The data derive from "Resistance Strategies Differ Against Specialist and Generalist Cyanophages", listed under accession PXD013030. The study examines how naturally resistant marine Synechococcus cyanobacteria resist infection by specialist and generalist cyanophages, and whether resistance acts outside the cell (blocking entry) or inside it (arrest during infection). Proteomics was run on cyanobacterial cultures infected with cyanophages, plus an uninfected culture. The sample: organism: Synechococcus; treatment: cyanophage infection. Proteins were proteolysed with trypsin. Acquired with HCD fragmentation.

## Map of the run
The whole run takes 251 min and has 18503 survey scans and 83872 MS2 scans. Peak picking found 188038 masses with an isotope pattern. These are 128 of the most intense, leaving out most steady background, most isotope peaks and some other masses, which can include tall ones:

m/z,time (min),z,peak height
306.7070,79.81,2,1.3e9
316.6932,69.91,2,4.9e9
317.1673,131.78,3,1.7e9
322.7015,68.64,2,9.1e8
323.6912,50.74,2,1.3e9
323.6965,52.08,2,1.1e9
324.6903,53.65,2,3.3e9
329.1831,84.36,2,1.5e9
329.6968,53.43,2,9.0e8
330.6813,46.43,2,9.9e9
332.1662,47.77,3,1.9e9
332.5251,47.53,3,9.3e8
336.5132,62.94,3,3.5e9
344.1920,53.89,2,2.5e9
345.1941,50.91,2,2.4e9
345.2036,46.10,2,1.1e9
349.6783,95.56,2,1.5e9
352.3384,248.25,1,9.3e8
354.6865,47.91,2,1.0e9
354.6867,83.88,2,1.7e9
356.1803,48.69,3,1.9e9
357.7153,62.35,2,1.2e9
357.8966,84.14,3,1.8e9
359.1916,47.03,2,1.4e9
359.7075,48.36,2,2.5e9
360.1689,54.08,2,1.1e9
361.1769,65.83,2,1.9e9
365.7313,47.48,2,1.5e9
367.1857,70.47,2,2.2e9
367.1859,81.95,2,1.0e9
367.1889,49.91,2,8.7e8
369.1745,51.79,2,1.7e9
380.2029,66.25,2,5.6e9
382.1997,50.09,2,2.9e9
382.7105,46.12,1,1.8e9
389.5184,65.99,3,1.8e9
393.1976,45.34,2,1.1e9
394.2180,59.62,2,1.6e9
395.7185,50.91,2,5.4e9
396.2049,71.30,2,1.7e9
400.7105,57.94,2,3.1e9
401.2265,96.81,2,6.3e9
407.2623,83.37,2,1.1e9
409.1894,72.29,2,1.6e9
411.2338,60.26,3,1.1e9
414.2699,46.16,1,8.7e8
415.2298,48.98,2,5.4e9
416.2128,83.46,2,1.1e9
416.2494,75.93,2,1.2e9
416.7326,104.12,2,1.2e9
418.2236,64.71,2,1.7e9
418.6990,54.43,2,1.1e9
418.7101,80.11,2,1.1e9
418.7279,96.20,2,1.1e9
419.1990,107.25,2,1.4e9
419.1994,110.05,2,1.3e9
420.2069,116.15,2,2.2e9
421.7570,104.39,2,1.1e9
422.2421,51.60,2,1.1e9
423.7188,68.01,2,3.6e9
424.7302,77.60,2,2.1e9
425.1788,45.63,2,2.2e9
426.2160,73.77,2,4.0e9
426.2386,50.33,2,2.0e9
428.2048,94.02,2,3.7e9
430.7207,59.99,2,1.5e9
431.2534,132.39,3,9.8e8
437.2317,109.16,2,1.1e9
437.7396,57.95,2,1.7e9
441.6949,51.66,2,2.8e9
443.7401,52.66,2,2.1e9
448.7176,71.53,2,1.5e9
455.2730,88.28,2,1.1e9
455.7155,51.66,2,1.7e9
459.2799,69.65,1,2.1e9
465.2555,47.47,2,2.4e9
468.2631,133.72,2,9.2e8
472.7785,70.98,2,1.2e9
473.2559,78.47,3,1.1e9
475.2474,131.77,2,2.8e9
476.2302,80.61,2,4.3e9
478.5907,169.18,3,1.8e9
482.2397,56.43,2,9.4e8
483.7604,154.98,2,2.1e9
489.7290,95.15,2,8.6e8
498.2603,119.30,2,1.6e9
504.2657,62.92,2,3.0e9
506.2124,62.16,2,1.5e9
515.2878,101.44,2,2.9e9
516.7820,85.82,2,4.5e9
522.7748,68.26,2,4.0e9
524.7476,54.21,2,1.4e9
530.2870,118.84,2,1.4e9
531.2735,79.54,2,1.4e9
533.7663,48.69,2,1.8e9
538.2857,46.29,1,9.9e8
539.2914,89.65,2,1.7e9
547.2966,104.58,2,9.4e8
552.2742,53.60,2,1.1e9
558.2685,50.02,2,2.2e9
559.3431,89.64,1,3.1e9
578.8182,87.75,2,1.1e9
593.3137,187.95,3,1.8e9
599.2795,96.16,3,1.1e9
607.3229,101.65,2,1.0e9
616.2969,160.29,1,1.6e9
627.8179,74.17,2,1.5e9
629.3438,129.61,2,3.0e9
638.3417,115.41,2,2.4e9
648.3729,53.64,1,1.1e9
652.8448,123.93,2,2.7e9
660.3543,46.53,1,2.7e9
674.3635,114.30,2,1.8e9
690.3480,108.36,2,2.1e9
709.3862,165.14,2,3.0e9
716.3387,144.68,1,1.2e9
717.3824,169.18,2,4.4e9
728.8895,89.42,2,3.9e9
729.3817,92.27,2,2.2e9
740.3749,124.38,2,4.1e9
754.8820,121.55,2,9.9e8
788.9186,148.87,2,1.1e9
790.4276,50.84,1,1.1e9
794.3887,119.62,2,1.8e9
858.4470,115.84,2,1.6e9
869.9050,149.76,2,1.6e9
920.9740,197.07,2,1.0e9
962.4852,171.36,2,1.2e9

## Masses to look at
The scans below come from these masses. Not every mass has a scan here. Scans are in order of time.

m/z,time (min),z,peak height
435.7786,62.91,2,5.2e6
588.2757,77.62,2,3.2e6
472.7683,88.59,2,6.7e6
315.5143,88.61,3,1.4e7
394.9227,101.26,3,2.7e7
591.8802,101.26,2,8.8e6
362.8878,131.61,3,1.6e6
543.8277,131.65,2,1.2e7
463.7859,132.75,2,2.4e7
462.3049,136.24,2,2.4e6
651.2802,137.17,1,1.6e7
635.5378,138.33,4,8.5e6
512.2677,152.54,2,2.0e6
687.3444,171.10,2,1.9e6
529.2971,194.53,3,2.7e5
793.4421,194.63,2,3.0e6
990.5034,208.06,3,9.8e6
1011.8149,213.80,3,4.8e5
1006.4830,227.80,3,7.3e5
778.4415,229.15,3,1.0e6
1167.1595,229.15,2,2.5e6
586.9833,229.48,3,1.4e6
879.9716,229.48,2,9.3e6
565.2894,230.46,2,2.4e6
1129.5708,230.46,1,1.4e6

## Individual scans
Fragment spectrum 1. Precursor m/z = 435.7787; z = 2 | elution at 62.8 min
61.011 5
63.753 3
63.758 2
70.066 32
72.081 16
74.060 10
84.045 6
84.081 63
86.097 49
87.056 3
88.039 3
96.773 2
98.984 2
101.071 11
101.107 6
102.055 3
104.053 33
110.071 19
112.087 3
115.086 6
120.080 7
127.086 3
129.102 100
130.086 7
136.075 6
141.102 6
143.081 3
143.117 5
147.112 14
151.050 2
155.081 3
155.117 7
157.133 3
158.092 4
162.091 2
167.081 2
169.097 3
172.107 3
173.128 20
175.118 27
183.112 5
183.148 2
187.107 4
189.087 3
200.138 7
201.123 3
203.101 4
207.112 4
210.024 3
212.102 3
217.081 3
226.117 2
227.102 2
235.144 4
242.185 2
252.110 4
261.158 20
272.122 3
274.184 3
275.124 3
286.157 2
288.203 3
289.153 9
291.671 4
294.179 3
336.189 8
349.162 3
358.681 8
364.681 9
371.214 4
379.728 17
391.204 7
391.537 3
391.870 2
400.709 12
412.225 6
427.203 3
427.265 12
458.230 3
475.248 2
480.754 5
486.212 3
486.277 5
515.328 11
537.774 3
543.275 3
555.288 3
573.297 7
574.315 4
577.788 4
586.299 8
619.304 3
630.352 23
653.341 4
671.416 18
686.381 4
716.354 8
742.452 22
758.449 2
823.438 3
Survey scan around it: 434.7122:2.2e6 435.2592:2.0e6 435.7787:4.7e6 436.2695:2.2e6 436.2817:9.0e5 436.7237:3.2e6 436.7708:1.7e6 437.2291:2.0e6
Identified fragments: 175.118: y1, 288.203: y2, 515.328: y4, 671.416: y6, 742.452: y7, 200.138: b2, 158.092: y1-NH3, 183.112: b2-NH3, 101.107: a1, 427.265: precursor-NH3++, 72.081: imm(V), 84.045: imm(Q-NH3), 84.081: imm(K-NH3), 86.097: imm(L/I), 101.071: imm(Q), 112.087: imm(R-NH3)
Match: KAGVVQLR (fairly high, 95%)

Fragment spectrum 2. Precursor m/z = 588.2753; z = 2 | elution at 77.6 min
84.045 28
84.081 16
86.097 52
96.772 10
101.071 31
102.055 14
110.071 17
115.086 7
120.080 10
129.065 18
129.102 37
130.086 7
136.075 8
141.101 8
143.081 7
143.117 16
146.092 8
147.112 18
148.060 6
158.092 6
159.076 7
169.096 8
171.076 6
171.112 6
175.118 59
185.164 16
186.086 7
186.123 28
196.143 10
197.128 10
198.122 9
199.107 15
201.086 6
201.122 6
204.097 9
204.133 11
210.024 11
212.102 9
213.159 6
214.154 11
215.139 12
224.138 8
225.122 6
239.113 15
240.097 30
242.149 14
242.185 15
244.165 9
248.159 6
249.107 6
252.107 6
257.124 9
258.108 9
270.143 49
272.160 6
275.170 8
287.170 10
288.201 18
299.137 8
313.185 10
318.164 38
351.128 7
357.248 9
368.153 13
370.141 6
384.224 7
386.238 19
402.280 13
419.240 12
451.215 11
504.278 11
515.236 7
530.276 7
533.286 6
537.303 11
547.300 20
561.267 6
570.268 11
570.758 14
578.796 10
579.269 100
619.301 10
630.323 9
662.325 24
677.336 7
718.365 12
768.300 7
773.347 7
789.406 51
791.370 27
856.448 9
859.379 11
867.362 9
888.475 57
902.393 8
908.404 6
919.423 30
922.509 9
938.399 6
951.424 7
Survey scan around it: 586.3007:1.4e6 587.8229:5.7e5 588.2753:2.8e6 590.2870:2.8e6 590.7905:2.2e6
Identified fragments: 175.118: y1, 288.201: y2, 419.240: y3, 547.300: y4, 662.325: y5, 791.370: y6, 919.423: y7, 257.124: b2, 158.092: y1-NH3, 530.276: y4-NH3, 773.347: y6-H2O, 902.393: y7-NH3, 451.215: y7-H2O++, 515.236: y8-H2O++, 239.113: b2-H2O, 240.097: b2-NH3, 368.153: b3-NH3, 101.071: a1, 579.269: precursor-H2O++, 84.045: imm(E-H2O), 86.097: imm(L/I), 102.055: imm(E)
Match: QQQEDQMLR (high, 99%)

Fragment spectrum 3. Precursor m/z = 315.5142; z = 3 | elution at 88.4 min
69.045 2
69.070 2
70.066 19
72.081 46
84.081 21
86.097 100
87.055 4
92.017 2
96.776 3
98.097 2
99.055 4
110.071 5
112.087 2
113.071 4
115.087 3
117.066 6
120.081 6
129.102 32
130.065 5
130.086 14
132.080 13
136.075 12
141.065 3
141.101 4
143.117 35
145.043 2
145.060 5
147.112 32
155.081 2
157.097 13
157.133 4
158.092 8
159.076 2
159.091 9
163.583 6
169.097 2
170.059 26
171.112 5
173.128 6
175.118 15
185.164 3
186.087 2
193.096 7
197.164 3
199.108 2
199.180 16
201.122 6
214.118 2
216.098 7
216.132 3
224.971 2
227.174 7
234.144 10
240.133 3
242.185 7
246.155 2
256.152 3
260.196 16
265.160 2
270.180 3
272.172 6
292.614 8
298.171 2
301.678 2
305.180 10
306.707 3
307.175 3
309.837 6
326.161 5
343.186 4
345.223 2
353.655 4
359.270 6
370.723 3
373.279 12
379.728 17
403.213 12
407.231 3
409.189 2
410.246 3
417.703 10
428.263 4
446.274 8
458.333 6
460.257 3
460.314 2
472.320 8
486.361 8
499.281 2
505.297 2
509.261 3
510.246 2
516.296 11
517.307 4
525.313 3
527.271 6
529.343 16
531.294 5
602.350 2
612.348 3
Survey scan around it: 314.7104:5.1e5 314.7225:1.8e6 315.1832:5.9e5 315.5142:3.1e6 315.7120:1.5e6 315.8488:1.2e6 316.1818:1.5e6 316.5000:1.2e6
Identified fragments: 147.112: y1, 234.144: y2, 305.180: y3, 505.297: y5, 602.350: y6, 301.678: y6++, 379.728: y7++, 343.186: b2, 527.271: b4, 129.102: y1-H2O, 130.086: y1-NH3, 216.132: y2-H2O, 201.122: y4-NH3++, 370.723: y7-H2O++, 326.161: b2-NH3, 163.583: b2-NH3++, 509.261: b4-H2O, 510.246: b4-NH3, 309.837: precursor-NH3+++, 70.066: imm(P), 84.081: imm(K-NH3), 86.097: imm(L/I), 112.087: imm(R-NH3), 159.091: imm(W)
Match: WRPSLASK (high, 99%)

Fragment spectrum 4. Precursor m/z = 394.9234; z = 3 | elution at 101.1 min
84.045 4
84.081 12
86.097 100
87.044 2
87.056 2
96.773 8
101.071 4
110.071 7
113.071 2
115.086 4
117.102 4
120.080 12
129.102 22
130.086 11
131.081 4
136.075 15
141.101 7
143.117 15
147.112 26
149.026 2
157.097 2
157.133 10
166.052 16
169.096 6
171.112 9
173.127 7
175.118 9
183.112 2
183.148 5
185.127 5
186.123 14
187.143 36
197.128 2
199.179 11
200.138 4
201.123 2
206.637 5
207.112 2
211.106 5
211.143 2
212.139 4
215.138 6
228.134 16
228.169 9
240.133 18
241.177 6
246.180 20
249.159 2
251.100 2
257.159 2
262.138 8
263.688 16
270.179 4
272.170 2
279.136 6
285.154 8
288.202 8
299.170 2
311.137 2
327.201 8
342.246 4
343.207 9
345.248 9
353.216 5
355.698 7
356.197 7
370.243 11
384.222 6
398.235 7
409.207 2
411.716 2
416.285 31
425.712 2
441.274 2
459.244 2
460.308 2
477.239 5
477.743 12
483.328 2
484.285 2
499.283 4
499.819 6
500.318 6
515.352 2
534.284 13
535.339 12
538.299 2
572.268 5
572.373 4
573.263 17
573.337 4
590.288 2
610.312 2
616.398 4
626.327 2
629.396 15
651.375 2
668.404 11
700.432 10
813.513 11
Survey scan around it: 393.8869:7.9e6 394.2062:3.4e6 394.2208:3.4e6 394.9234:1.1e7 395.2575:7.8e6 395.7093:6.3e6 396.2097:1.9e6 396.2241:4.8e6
Identified fragments: 147.112: y1, 246.180: y2, 345.248: y3, 173.127: y3++, 416.285: y4, 515.352: y5, 572.373: y6, 629.396: y7, 700.432: y8, 813.513: y9, 499.819: y10++, 535.339: y11++, 185.127: b2, 370.243: b3, 483.328: b4, 668.404: b7, 129.102: y1-H2O, 130.086: y1-NH3, 228.169: y2-H2O, 353.216: b3-NH3, 651.375: b7-NH3, 157.133: a2, 342.246: a3, 228.134: int(GVA), 270.179: int(VAV), 285.154: int(AGGV), 299.170: int(LAGG), 327.201: int(GVAV), 84.081: imm(K-NH3), 86.097: imm(L/I), 500.318: y10++ iso1
Match: LAK(cam)LAGGVAVVK (fairly high, 85%)

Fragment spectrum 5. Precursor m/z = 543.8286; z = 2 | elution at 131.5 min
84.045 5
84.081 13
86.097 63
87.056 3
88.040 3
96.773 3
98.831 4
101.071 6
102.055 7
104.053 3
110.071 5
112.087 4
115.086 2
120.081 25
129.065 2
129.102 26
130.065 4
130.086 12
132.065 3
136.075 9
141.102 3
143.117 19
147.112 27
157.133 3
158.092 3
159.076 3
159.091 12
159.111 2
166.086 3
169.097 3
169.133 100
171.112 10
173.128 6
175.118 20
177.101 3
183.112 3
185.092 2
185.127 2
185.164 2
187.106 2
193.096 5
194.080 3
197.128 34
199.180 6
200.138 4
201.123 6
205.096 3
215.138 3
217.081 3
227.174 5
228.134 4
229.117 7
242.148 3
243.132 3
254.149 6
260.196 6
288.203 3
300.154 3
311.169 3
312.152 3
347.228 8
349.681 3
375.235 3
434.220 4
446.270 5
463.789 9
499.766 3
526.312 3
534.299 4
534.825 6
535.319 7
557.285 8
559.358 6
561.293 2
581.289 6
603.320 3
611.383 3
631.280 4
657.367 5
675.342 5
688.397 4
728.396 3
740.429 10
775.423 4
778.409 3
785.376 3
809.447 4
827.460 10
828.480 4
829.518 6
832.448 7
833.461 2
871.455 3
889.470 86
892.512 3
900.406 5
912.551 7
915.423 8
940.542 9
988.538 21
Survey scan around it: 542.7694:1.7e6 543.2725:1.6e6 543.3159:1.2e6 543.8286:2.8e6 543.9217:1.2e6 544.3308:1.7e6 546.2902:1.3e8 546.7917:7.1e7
Identified fragments: 147.112: y1, 260.196: y2, 347.228: y3, 611.383: b5, 740.429: b6, 827.460: b7, 940.542: b8, 129.102: y1-H2O, 130.086: y1-NH3, 809.447: b7-H2O, 912.551: a8, 534.825: precursor-H2O++, 535.319: precursor-NH3++, 84.045: imm(E-H2O), 84.081: imm(K-NH3), 86.097: imm(L/I), 102.055: imm(E), 112.087: imm(R-NH3)
Match: RLEVLESLK (fairly high, 95%)

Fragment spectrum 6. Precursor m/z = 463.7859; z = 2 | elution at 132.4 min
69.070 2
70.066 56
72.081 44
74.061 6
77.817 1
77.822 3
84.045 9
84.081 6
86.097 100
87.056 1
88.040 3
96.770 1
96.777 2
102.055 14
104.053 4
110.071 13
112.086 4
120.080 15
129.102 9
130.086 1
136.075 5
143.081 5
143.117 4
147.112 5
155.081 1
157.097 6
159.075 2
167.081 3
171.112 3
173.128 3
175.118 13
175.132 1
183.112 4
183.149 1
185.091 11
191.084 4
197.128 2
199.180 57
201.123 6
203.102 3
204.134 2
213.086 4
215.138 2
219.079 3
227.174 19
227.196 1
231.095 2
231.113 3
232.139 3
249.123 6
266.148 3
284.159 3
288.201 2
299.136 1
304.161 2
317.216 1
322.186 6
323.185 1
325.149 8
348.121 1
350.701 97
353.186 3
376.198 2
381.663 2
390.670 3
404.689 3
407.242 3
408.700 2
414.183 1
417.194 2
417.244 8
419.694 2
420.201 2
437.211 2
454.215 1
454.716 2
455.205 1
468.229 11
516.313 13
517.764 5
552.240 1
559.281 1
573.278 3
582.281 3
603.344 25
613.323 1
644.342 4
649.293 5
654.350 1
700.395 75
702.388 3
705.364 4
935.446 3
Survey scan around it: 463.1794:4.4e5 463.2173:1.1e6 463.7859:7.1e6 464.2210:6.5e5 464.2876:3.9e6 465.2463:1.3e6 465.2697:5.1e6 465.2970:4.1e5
Identified fragments: 175.118: y1, 304.161: y2, 417.244: y3, 516.313: y4, 603.344: y5, 700.395: y6, 350.701: y6++, 407.242: y7++, 227.174: b2, 199.180: a2, 157.097: int(PS-CO), 167.081: int(PS-H2O), 185.091: int(PS), 266.148: int(PSV-H2O), 284.159: int(PSV), 70.066: imm(P), 72.081: imm(V), 84.045: imm(E-H2O), 86.097: imm(L/I), 102.055: imm(E), 112.086: imm(R-NH3)
Match: ILPSVLER (high, 99%)

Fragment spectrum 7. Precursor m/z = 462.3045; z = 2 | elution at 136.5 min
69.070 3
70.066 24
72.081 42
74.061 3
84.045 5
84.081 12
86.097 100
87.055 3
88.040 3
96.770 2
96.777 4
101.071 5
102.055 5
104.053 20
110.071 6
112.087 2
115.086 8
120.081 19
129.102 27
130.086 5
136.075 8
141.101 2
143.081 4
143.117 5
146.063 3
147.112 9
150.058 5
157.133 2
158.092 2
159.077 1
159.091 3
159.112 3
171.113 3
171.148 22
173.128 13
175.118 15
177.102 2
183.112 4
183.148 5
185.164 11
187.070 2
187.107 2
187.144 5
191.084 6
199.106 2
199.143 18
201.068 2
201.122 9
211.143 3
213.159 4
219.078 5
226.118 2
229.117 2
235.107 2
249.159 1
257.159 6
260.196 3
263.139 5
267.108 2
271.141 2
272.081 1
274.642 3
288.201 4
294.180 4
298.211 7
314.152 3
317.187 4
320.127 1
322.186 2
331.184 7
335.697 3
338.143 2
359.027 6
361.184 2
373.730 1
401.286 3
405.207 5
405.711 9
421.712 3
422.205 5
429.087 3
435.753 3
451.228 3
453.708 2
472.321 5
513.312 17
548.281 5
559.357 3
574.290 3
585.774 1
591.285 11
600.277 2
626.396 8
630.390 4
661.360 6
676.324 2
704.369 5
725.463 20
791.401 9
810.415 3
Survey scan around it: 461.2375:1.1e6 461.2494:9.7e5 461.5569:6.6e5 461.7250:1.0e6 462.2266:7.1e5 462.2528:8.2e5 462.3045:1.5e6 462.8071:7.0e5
Identified fragments: 175.118: y1, 513.312: y4, 257.159: y4++, 626.396: y5, 725.463: y6, 199.143: b2, 298.211: b3, 158.092: y1-NH3, 171.148: a2, 183.148: int(LP-CO), 185.164: int(VL-CO), 211.143: int(LP), 213.159: int(VL), 70.066: imm(P), 72.081: imm(V), 84.045: imm(Q-NH3), 86.097: imm(L/I), 101.071: imm(Q), 112.087: imm(R-NH3)
Match: VVVLPLQR (fairly high, 85%)

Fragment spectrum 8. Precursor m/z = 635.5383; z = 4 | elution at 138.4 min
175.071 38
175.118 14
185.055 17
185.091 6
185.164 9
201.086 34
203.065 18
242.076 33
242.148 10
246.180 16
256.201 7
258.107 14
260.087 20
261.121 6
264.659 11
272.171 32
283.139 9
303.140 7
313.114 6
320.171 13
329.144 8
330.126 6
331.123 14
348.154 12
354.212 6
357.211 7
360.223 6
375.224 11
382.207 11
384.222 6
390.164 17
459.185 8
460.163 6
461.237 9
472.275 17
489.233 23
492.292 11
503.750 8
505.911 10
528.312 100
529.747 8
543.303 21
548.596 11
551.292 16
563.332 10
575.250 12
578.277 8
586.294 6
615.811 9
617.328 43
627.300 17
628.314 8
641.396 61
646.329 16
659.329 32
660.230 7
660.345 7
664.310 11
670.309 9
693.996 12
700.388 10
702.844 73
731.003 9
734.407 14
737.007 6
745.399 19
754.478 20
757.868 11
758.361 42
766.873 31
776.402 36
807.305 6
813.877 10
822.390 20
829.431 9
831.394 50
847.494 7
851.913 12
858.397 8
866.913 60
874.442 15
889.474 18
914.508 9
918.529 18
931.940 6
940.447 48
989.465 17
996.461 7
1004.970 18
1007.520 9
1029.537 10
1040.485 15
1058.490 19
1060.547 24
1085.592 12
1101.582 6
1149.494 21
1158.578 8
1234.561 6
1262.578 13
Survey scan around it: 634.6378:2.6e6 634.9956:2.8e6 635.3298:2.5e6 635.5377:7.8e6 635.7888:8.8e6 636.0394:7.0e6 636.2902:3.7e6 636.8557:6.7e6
Identified fragments: 175.118: y1, 492.292: y4, 563.332: y5, 700.388: y6, 829.431: y7, 1101.582: y9, 551.292: y9++, 615.811: y10++, 659.329: y11++, 702.844: y12++, 766.873: y13++, 831.394: y14++, 866.913: y15++, 578.277: y15+++, 940.447: y16++, 627.300: y16+++, 1004.970: y17++, 670.309: y17+++, 1040.485: y18++, 693.996: y18+++, 737.007: y19+++, 203.065: b2, 260.087: b3, 331.123: b4, 460.163: b5, 807.305: b8, 757.868: y13-H2O++, 758.361: y13-NH3++, 822.390: y14-H2O++, 858.397: y15-NH3++, 931.940: y16-NH3++, 996.461: y17-NH3++, 185.055: b2-H2O, 242.076: b3-H2O, 313.114: b4-H2O, 175.071: a2, 201.086: int(AE), 242.148: int(AGL), 258.107: int(EQ), 329.144: int(AEQ), 330.126: int(EAE), 348.154: int(AEF)
Match: DSGAEAEFAEQSSESK(cam)EHAGLFR (medium, 70%)

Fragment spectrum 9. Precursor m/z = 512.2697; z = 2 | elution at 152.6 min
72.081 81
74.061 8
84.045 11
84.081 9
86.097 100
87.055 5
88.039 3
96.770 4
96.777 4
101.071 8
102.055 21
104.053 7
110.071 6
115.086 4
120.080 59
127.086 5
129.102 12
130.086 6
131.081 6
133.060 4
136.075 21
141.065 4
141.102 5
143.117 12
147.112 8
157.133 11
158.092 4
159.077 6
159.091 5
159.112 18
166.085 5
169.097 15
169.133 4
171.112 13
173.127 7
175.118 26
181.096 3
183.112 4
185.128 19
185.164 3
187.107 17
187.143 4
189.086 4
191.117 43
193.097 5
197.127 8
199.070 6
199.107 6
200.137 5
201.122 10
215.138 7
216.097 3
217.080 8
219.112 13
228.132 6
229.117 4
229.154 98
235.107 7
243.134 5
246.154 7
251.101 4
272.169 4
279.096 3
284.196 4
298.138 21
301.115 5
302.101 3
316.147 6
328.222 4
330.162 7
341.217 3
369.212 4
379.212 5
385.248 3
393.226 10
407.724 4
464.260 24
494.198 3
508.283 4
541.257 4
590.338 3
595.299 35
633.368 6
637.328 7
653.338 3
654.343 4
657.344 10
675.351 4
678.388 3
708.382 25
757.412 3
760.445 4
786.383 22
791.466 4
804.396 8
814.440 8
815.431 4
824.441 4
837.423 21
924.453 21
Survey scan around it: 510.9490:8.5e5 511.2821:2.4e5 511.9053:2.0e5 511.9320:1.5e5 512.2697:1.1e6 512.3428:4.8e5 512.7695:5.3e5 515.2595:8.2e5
Identified fragments: 175.118: y1, 246.154: y2, 393.226: y3, 464.260: y4, 595.299: y5, 708.382: y6, 837.423: y7, 924.453: y8, 187.107: b2, 316.147: b3, 158.092: y1-NH3, 169.097: b2-H2O, 298.138: b3-H2O, 159.112: a2, 189.086: int(SE-CO), 191.117: int(AF-CO), 199.070: int(SE-H2O), 215.138: int(EL-CO), 217.080: int(SE), 219.112: int(AF), 243.134: int(EL), 330.162: int(SEL), 72.081: imm(V), 84.045: imm(E-H2O), 86.097: imm(L/I), 102.055: imm(E), 104.053: imm(M), 120.080: imm(F)
Match: VSELMAFAR (high, 99%)

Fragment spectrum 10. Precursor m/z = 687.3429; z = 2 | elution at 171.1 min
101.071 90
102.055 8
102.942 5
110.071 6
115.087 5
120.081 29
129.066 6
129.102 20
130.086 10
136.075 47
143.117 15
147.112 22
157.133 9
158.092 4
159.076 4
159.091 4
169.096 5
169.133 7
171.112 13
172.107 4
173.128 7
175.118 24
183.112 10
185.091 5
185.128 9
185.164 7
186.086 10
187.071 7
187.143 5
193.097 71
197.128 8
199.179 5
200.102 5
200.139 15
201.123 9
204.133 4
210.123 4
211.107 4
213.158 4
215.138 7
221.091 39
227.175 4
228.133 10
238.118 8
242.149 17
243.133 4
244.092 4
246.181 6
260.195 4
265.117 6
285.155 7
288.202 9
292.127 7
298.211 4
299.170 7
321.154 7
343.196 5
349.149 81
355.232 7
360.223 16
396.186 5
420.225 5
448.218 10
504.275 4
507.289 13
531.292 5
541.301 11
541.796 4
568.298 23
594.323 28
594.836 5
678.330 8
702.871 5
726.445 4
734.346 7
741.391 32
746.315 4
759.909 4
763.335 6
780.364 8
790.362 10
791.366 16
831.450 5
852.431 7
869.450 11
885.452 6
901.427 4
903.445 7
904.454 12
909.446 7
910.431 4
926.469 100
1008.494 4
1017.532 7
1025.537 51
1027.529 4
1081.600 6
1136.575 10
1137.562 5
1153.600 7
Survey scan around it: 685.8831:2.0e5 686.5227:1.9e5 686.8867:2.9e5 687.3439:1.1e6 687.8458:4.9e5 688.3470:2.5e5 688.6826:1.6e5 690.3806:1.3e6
Identified fragments: 147.112: y1, 246.181: y2, 360.223: y3, 507.289: y4, 594.323: y5, 741.391: y6, 869.450: y7, 926.469: y8, 1025.537: y9, 1153.600: y10, 221.091: b2, 349.149: b3, 448.218: b4, 780.364: b7, 129.102: y1-H2O, 130.086: y1-NH3, 343.196: y3-NH3, 909.446: y8-NH3, 1136.575: y10-NH3, 568.298: y10-H2O++, 763.335: b7-NH3, 193.097: a2, 321.154: a3, 420.225: a4, 158.092: int(GQ-CO), 186.086: int(GQ), 200.139: int(QV-CO), 228.133: int(QV), 285.155: int(QVG), 292.127: int(YQ), 101.071: imm(Q), 120.081: imm(F), 136.075: imm(Y)
Match: GYQVGQFSFNVK (high, 99%)
Apparently also in the isolation window: AVALLLGGDIEGSR/2 at m/z 685.88, with 171.112: b2, 175.118: y1, 242.149: b3, 355.232: b4, 790.362: y8, 903.445: y9

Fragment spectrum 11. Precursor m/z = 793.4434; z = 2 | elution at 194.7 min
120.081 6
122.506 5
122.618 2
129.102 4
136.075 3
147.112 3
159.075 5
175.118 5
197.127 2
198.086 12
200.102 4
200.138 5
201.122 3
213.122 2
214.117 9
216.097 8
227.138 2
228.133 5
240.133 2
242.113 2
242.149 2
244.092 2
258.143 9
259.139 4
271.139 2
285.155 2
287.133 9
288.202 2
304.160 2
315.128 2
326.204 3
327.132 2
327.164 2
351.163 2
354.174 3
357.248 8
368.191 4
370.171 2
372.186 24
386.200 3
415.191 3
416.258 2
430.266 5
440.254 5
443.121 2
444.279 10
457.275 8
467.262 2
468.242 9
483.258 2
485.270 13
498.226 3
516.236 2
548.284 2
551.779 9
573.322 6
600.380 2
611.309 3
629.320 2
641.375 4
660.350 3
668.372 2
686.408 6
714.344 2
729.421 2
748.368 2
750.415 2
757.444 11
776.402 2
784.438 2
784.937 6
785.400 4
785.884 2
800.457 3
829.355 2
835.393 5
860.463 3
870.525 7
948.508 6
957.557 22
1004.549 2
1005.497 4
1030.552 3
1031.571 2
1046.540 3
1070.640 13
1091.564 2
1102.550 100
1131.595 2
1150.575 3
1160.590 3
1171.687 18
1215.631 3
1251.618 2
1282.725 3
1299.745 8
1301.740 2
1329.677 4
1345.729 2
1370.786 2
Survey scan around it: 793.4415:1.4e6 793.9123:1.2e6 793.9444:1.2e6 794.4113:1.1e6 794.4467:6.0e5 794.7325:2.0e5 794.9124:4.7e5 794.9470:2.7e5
Identified fragments: 147.112: y1, 357.248: y3, 444.279: y4, 573.322: y5, 686.408: y6, 757.444: y7, 870.525: y8, 957.557: y9, 1070.640: y10, 1171.687: y11, 1299.745: y12, 1370.786: y13, 216.097: b3, 287.133: b4, 415.191: b5, 516.236: b6, 629.320: b7, 129.102: y1-H2O, 1282.725: y12-NH3, 641.375: y12-H2O++, 198.086: b3-H2O, 498.226: b6-H2O, 611.309: b7-H2O, 259.139: a4, 784.438: precursor-H2O++, 271.139: int(AAQ)
Match: GSAAQTLSLALESPLK (high, 99%)
Apparently also in the isolation window: SAVNIPGLSAEIMER/2 at m/z 793.91, with 159.075: b2, 175.118: y1, 258.143: b3, 304.160: y2, 372.186: b4, 485.270: b5, 548.284: y4, 835.393: y7, 1005.497: y9, 1102.550: y10, 1215.631: y11, 1329.677: y12

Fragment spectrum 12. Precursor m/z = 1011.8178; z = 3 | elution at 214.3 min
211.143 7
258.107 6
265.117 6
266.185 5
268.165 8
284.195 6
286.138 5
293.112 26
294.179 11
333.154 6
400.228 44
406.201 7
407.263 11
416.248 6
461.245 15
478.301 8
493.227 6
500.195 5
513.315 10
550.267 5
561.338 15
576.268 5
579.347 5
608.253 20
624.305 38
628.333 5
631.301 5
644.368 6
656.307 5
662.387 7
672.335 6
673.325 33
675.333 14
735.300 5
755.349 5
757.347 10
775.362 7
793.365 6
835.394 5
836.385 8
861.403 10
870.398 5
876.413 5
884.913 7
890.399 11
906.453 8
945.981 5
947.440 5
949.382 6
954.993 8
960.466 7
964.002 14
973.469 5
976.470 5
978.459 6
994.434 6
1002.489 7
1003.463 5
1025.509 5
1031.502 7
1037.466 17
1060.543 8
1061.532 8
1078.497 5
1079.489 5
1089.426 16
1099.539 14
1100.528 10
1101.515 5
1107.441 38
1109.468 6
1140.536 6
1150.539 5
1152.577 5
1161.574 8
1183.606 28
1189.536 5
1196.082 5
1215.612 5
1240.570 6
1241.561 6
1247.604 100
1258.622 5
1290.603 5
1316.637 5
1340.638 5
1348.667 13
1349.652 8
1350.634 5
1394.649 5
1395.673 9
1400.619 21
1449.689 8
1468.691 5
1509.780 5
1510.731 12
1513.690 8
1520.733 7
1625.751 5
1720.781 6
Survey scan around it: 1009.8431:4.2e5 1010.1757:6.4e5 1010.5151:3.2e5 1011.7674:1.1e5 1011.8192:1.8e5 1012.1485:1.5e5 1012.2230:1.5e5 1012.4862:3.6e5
Identified fragments: 400.228: y3, 513.315: y4, 628.333: y5, 775.362: y6, 890.399: y7, 1037.466: y8, 1150.539: y9, 1247.604: y10, 624.305: y10++, 1348.667: y11, 1449.689: y12, 1520.733: y13, 964.002: y17++, 293.112: b2, 406.201: b3, 493.227: b4, 608.253: b5, 949.382: b8, 1107.441: b10, 1400.619: b13, 1513.690: b14, 973.469: y8-CH4SO, 1183.606: y10-CH4SO, 954.993: y17-H2O++, 1089.426: b10-H2O, 265.117: a2, 211.143: int(PI), 284.195: int(VLA), 294.179: int(PPV), 407.263: int(PPVL), 478.301: int(PPVLA), 500.195: int(PDEGT), 579.347: int(PPVLAT), 735.300: int(PIFDM(ox)D)
Match: YELSDPDEGTPPVLATTPIFDM(ox)DLPQR (high, 99%)

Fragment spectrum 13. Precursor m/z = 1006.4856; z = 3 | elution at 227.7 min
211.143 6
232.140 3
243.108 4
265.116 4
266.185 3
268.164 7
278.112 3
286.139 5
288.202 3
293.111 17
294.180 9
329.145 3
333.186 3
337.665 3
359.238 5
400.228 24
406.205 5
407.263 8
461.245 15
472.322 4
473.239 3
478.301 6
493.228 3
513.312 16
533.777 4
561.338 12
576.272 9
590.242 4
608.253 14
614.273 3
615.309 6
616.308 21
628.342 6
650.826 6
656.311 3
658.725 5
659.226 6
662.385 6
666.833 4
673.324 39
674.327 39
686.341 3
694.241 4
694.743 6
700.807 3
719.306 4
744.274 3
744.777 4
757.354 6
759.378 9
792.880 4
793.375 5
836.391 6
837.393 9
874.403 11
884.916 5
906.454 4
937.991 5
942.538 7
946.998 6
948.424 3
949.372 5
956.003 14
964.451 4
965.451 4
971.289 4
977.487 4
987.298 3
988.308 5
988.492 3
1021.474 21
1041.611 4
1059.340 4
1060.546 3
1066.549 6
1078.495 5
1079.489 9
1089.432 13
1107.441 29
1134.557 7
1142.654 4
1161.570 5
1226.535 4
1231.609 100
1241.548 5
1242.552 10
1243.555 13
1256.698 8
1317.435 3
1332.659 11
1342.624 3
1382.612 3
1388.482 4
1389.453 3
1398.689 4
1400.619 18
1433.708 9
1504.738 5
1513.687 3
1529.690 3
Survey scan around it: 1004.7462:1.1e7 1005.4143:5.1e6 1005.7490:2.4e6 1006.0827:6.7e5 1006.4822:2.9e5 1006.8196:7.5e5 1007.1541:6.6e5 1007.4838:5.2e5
Relative to scan 12, this peptide measures about 16.00 Da lighter. Shared peaks include that scan's b5, b8, b10, b13, b14, y3, y4 and y5. Moved by the same mass: that scan's y6 to 759.378, y7 to 874.403, y8 to 1021.474, y9 to 1134.557, y10 to 1231.609.
Identified fragments: 400.228: y3, 513.312: y4, 628.342: y5, 759.378: y6, 874.403: y7, 1021.474: y8, 1134.557: y9, 1231.609: y10, 616.308: y10++, 1332.659: y11, 666.833: y11++, 1433.708: y12, 1504.738: y13, 956.003: y17++, 293.111: b2, 493.228: b4, 608.253: b5, 949.372: b8, 1107.441: b10, 1400.619: b13, 1513.687: b14, 946.998: y17-H2O++, 590.242: b5-H2O, 1089.432: b10-H2O, 1382.612: b13-H2O, 265.116: a2, 211.143: int(PI), 294.180: int(PPV), 407.263: int(PPVL), 473.239: int(PIFD), 478.301: int(PPVLA), 719.306: int(PIFDMD)
Match: YELSDPDEGTPPVLATTPIFDMDLPQR (high, 99%)

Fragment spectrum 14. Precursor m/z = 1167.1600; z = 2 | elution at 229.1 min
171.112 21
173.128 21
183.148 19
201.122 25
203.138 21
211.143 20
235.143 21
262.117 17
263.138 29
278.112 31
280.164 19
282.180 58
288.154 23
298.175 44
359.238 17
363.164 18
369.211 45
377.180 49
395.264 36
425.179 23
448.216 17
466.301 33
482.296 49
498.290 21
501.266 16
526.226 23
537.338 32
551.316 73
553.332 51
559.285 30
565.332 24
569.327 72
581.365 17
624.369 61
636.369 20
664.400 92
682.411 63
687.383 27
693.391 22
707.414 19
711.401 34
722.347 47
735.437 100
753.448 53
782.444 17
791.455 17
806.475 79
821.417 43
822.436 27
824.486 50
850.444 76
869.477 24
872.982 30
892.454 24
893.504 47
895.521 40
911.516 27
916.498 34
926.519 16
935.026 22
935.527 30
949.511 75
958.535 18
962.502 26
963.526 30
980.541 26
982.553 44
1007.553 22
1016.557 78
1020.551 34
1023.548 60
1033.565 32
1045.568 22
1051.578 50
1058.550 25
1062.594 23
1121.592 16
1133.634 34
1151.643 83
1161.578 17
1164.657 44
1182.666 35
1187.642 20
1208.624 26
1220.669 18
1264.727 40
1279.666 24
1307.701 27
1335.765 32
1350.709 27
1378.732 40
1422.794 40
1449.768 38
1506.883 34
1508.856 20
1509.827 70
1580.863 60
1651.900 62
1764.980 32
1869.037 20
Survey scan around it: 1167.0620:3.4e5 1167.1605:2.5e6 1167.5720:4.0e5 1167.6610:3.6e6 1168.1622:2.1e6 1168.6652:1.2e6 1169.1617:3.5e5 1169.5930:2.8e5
Identified fragments: 203.138: y2, 1023.548: y9, 1151.643: y10, 1264.727: y11, 1335.765: y12, 1422.794: y13, 1509.827: y14, 1580.863: y15, 1651.900: y16, 1764.980: y17, 201.122: b2, 288.154: b3, 498.290: b5, 569.327: b6, 682.411: b7, 753.448: b8, 824.486: b9, 911.516: b10, 1182.666: b13, 1506.883: b16, 1869.037: b19, 935.026: b19++, 1016.557: b20++, 1133.634: y10-H2O, 551.316: b6-H2O, 664.400: b7-H2O, 735.437: b8-H2O, 806.475: b9-H2O, 893.504: b10-H2O, 980.541: b11-H2O, 1051.578: b12-H2O, 1164.657: b13-H2O, 926.519: b19-NH3++, 1007.553: b20-H2O++, 173.128: a2, 171.112: int(VA), 183.148: int(PL-CO), 211.143: int(PL), 235.143: int(YV-CO), 262.117: int(FN), 263.138: int(YV), 278.112: int(NY), 280.164: int(SPL-H2O), 282.180: int(PLA), 298.175: int(SPL), 363.164: int(TFN), 369.211: int(SPLA), 377.180: int(NYV), 395.264: int(PLAL), 425.179: int(FNY), 448.216: int(NYVA), 466.301: int(PLALA), 526.226: int(TFNY), 537.338: int(PLALAA), 559.285: int(PVTFN), 722.347: int(PVTFNY), 935.527: b19++ iso1
Match: TVSPLALAASSAIKPVTFNYVAL (high, 99%)

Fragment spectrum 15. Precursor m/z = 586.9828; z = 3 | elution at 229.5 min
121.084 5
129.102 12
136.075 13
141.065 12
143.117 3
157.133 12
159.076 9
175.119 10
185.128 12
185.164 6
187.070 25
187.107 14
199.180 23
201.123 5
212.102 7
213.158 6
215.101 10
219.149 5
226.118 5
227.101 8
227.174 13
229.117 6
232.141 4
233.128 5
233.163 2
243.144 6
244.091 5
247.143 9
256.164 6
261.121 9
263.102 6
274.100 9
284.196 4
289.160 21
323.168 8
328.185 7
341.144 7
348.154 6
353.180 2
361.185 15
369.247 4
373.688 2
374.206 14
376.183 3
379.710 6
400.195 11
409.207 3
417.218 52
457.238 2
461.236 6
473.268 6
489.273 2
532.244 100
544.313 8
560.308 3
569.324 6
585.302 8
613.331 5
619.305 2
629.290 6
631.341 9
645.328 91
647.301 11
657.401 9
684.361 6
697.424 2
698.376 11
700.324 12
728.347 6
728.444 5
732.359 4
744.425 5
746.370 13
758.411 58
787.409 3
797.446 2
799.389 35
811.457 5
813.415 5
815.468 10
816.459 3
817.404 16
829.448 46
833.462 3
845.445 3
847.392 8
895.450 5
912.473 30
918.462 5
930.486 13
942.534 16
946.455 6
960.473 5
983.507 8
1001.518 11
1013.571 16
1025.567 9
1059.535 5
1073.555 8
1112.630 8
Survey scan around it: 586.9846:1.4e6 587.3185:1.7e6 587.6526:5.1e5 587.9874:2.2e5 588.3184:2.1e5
Identified fragments: 175.119: y1, 232.141: y2, 289.160: y3, 417.218: y4, 532.244: y5, 645.328: y6, 323.168: y6++, 758.411: y7, 379.710: y7++, 829.448: y8, 942.534: y9, 1013.571: y10, 1112.630: y11, 187.070: b2, 274.100: b3, 647.301: b6, 746.370: b7, 817.404: b8, 930.486: b9, 1001.518: b10, 400.195: y4-NH3, 629.290: b6-H2O, 799.389: b8-H2O, 912.473: b9-H2O, 983.507: b10-H2O, 159.076: a2, 619.305: a6, 157.133: int(AL-CO), 185.128: int(AL), 185.164: int(LV-CO), 199.180: int(LI-CO), 201.123: int(ID-CO), 213.158: int(LV), 227.174: int(LI), 229.117: int(ID), 233.128: int(PY-CO), 244.091: int(DQ), 256.164: int(ALA), 261.121: int(PY), 284.196: int(LVA), 348.154: int(SPY), 369.247: int(ALAL), 374.206: int(PYL), 461.236: int(SPYL), 544.313: int(PYLVA), 136.075: imm(Y)
Match: ADSPYLVALALIDQGGR (high, 99%)

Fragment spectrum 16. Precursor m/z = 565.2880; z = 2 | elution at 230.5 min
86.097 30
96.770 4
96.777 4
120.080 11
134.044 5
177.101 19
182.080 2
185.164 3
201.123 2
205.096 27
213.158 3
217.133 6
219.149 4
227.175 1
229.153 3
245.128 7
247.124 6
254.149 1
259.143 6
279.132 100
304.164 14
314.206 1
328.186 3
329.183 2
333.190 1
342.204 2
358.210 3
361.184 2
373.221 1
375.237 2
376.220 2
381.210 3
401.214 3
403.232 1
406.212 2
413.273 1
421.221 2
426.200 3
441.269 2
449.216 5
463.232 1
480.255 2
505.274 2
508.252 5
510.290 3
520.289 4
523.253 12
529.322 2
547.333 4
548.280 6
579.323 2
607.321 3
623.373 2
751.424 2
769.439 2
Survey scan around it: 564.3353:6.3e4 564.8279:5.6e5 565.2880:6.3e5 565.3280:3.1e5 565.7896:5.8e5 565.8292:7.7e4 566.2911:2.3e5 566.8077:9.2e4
Identified fragments: 182.080: y1, 279.132: y2, 426.200: y3, 523.253: y4, 205.096: b2, 304.164: b3, 508.252: b5, 607.321: b6, 177.101: a2, 480.255: a5, 579.323: a6, 217.133: int(PF-CO), 245.128: int(PF), 254.149: int(GVP), 401.214: int(FGVP), 403.232: int(VFGV), 120.080: imm(F)
Match: GFVFGVPFPY (high, 99%)

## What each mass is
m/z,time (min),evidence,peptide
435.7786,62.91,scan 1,KAGVVQLR
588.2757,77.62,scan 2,QQQEDQMLR
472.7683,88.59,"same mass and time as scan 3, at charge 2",WRPSLASK
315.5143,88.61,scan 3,WRPSLASK
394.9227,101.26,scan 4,LAK(cam)LAGGVAVVK
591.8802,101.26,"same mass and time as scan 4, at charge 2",LAK(cam)LAGGVAVVK
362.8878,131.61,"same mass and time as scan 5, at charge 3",RLEVLESLK
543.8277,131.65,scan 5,RLEVLESLK
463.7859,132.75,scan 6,ILPSVLER
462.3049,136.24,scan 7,VVVLPLQR
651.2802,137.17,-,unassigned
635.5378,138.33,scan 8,DSGAEAEFAEQSSESK(cam)EHAGLFR (uncertain)
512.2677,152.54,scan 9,VSELMAFAR
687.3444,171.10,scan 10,GYQVGQFSFNVK
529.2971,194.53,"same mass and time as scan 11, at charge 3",GSAAQTLSLALESPLK
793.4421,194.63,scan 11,GSAAQTLSLALESPLK
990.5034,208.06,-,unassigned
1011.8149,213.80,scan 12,YELSDPDEGTPPVLATTPIFDM(ox)DLPQR
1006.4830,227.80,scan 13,YELSDPDEGTPPVLATTPIFDMDLPQR
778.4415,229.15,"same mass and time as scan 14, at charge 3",TVSPLALAASSAIKPVTFNYVAL
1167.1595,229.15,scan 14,TVSPLALAASSAIKPVTFNYVAL
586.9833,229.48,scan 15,ADSPYLVALALIDQGGR
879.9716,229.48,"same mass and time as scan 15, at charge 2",ADSPYLVALALIDQGGR
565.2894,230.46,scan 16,GFVFGVPFPY
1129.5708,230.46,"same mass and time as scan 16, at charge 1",GFVFGVPFPY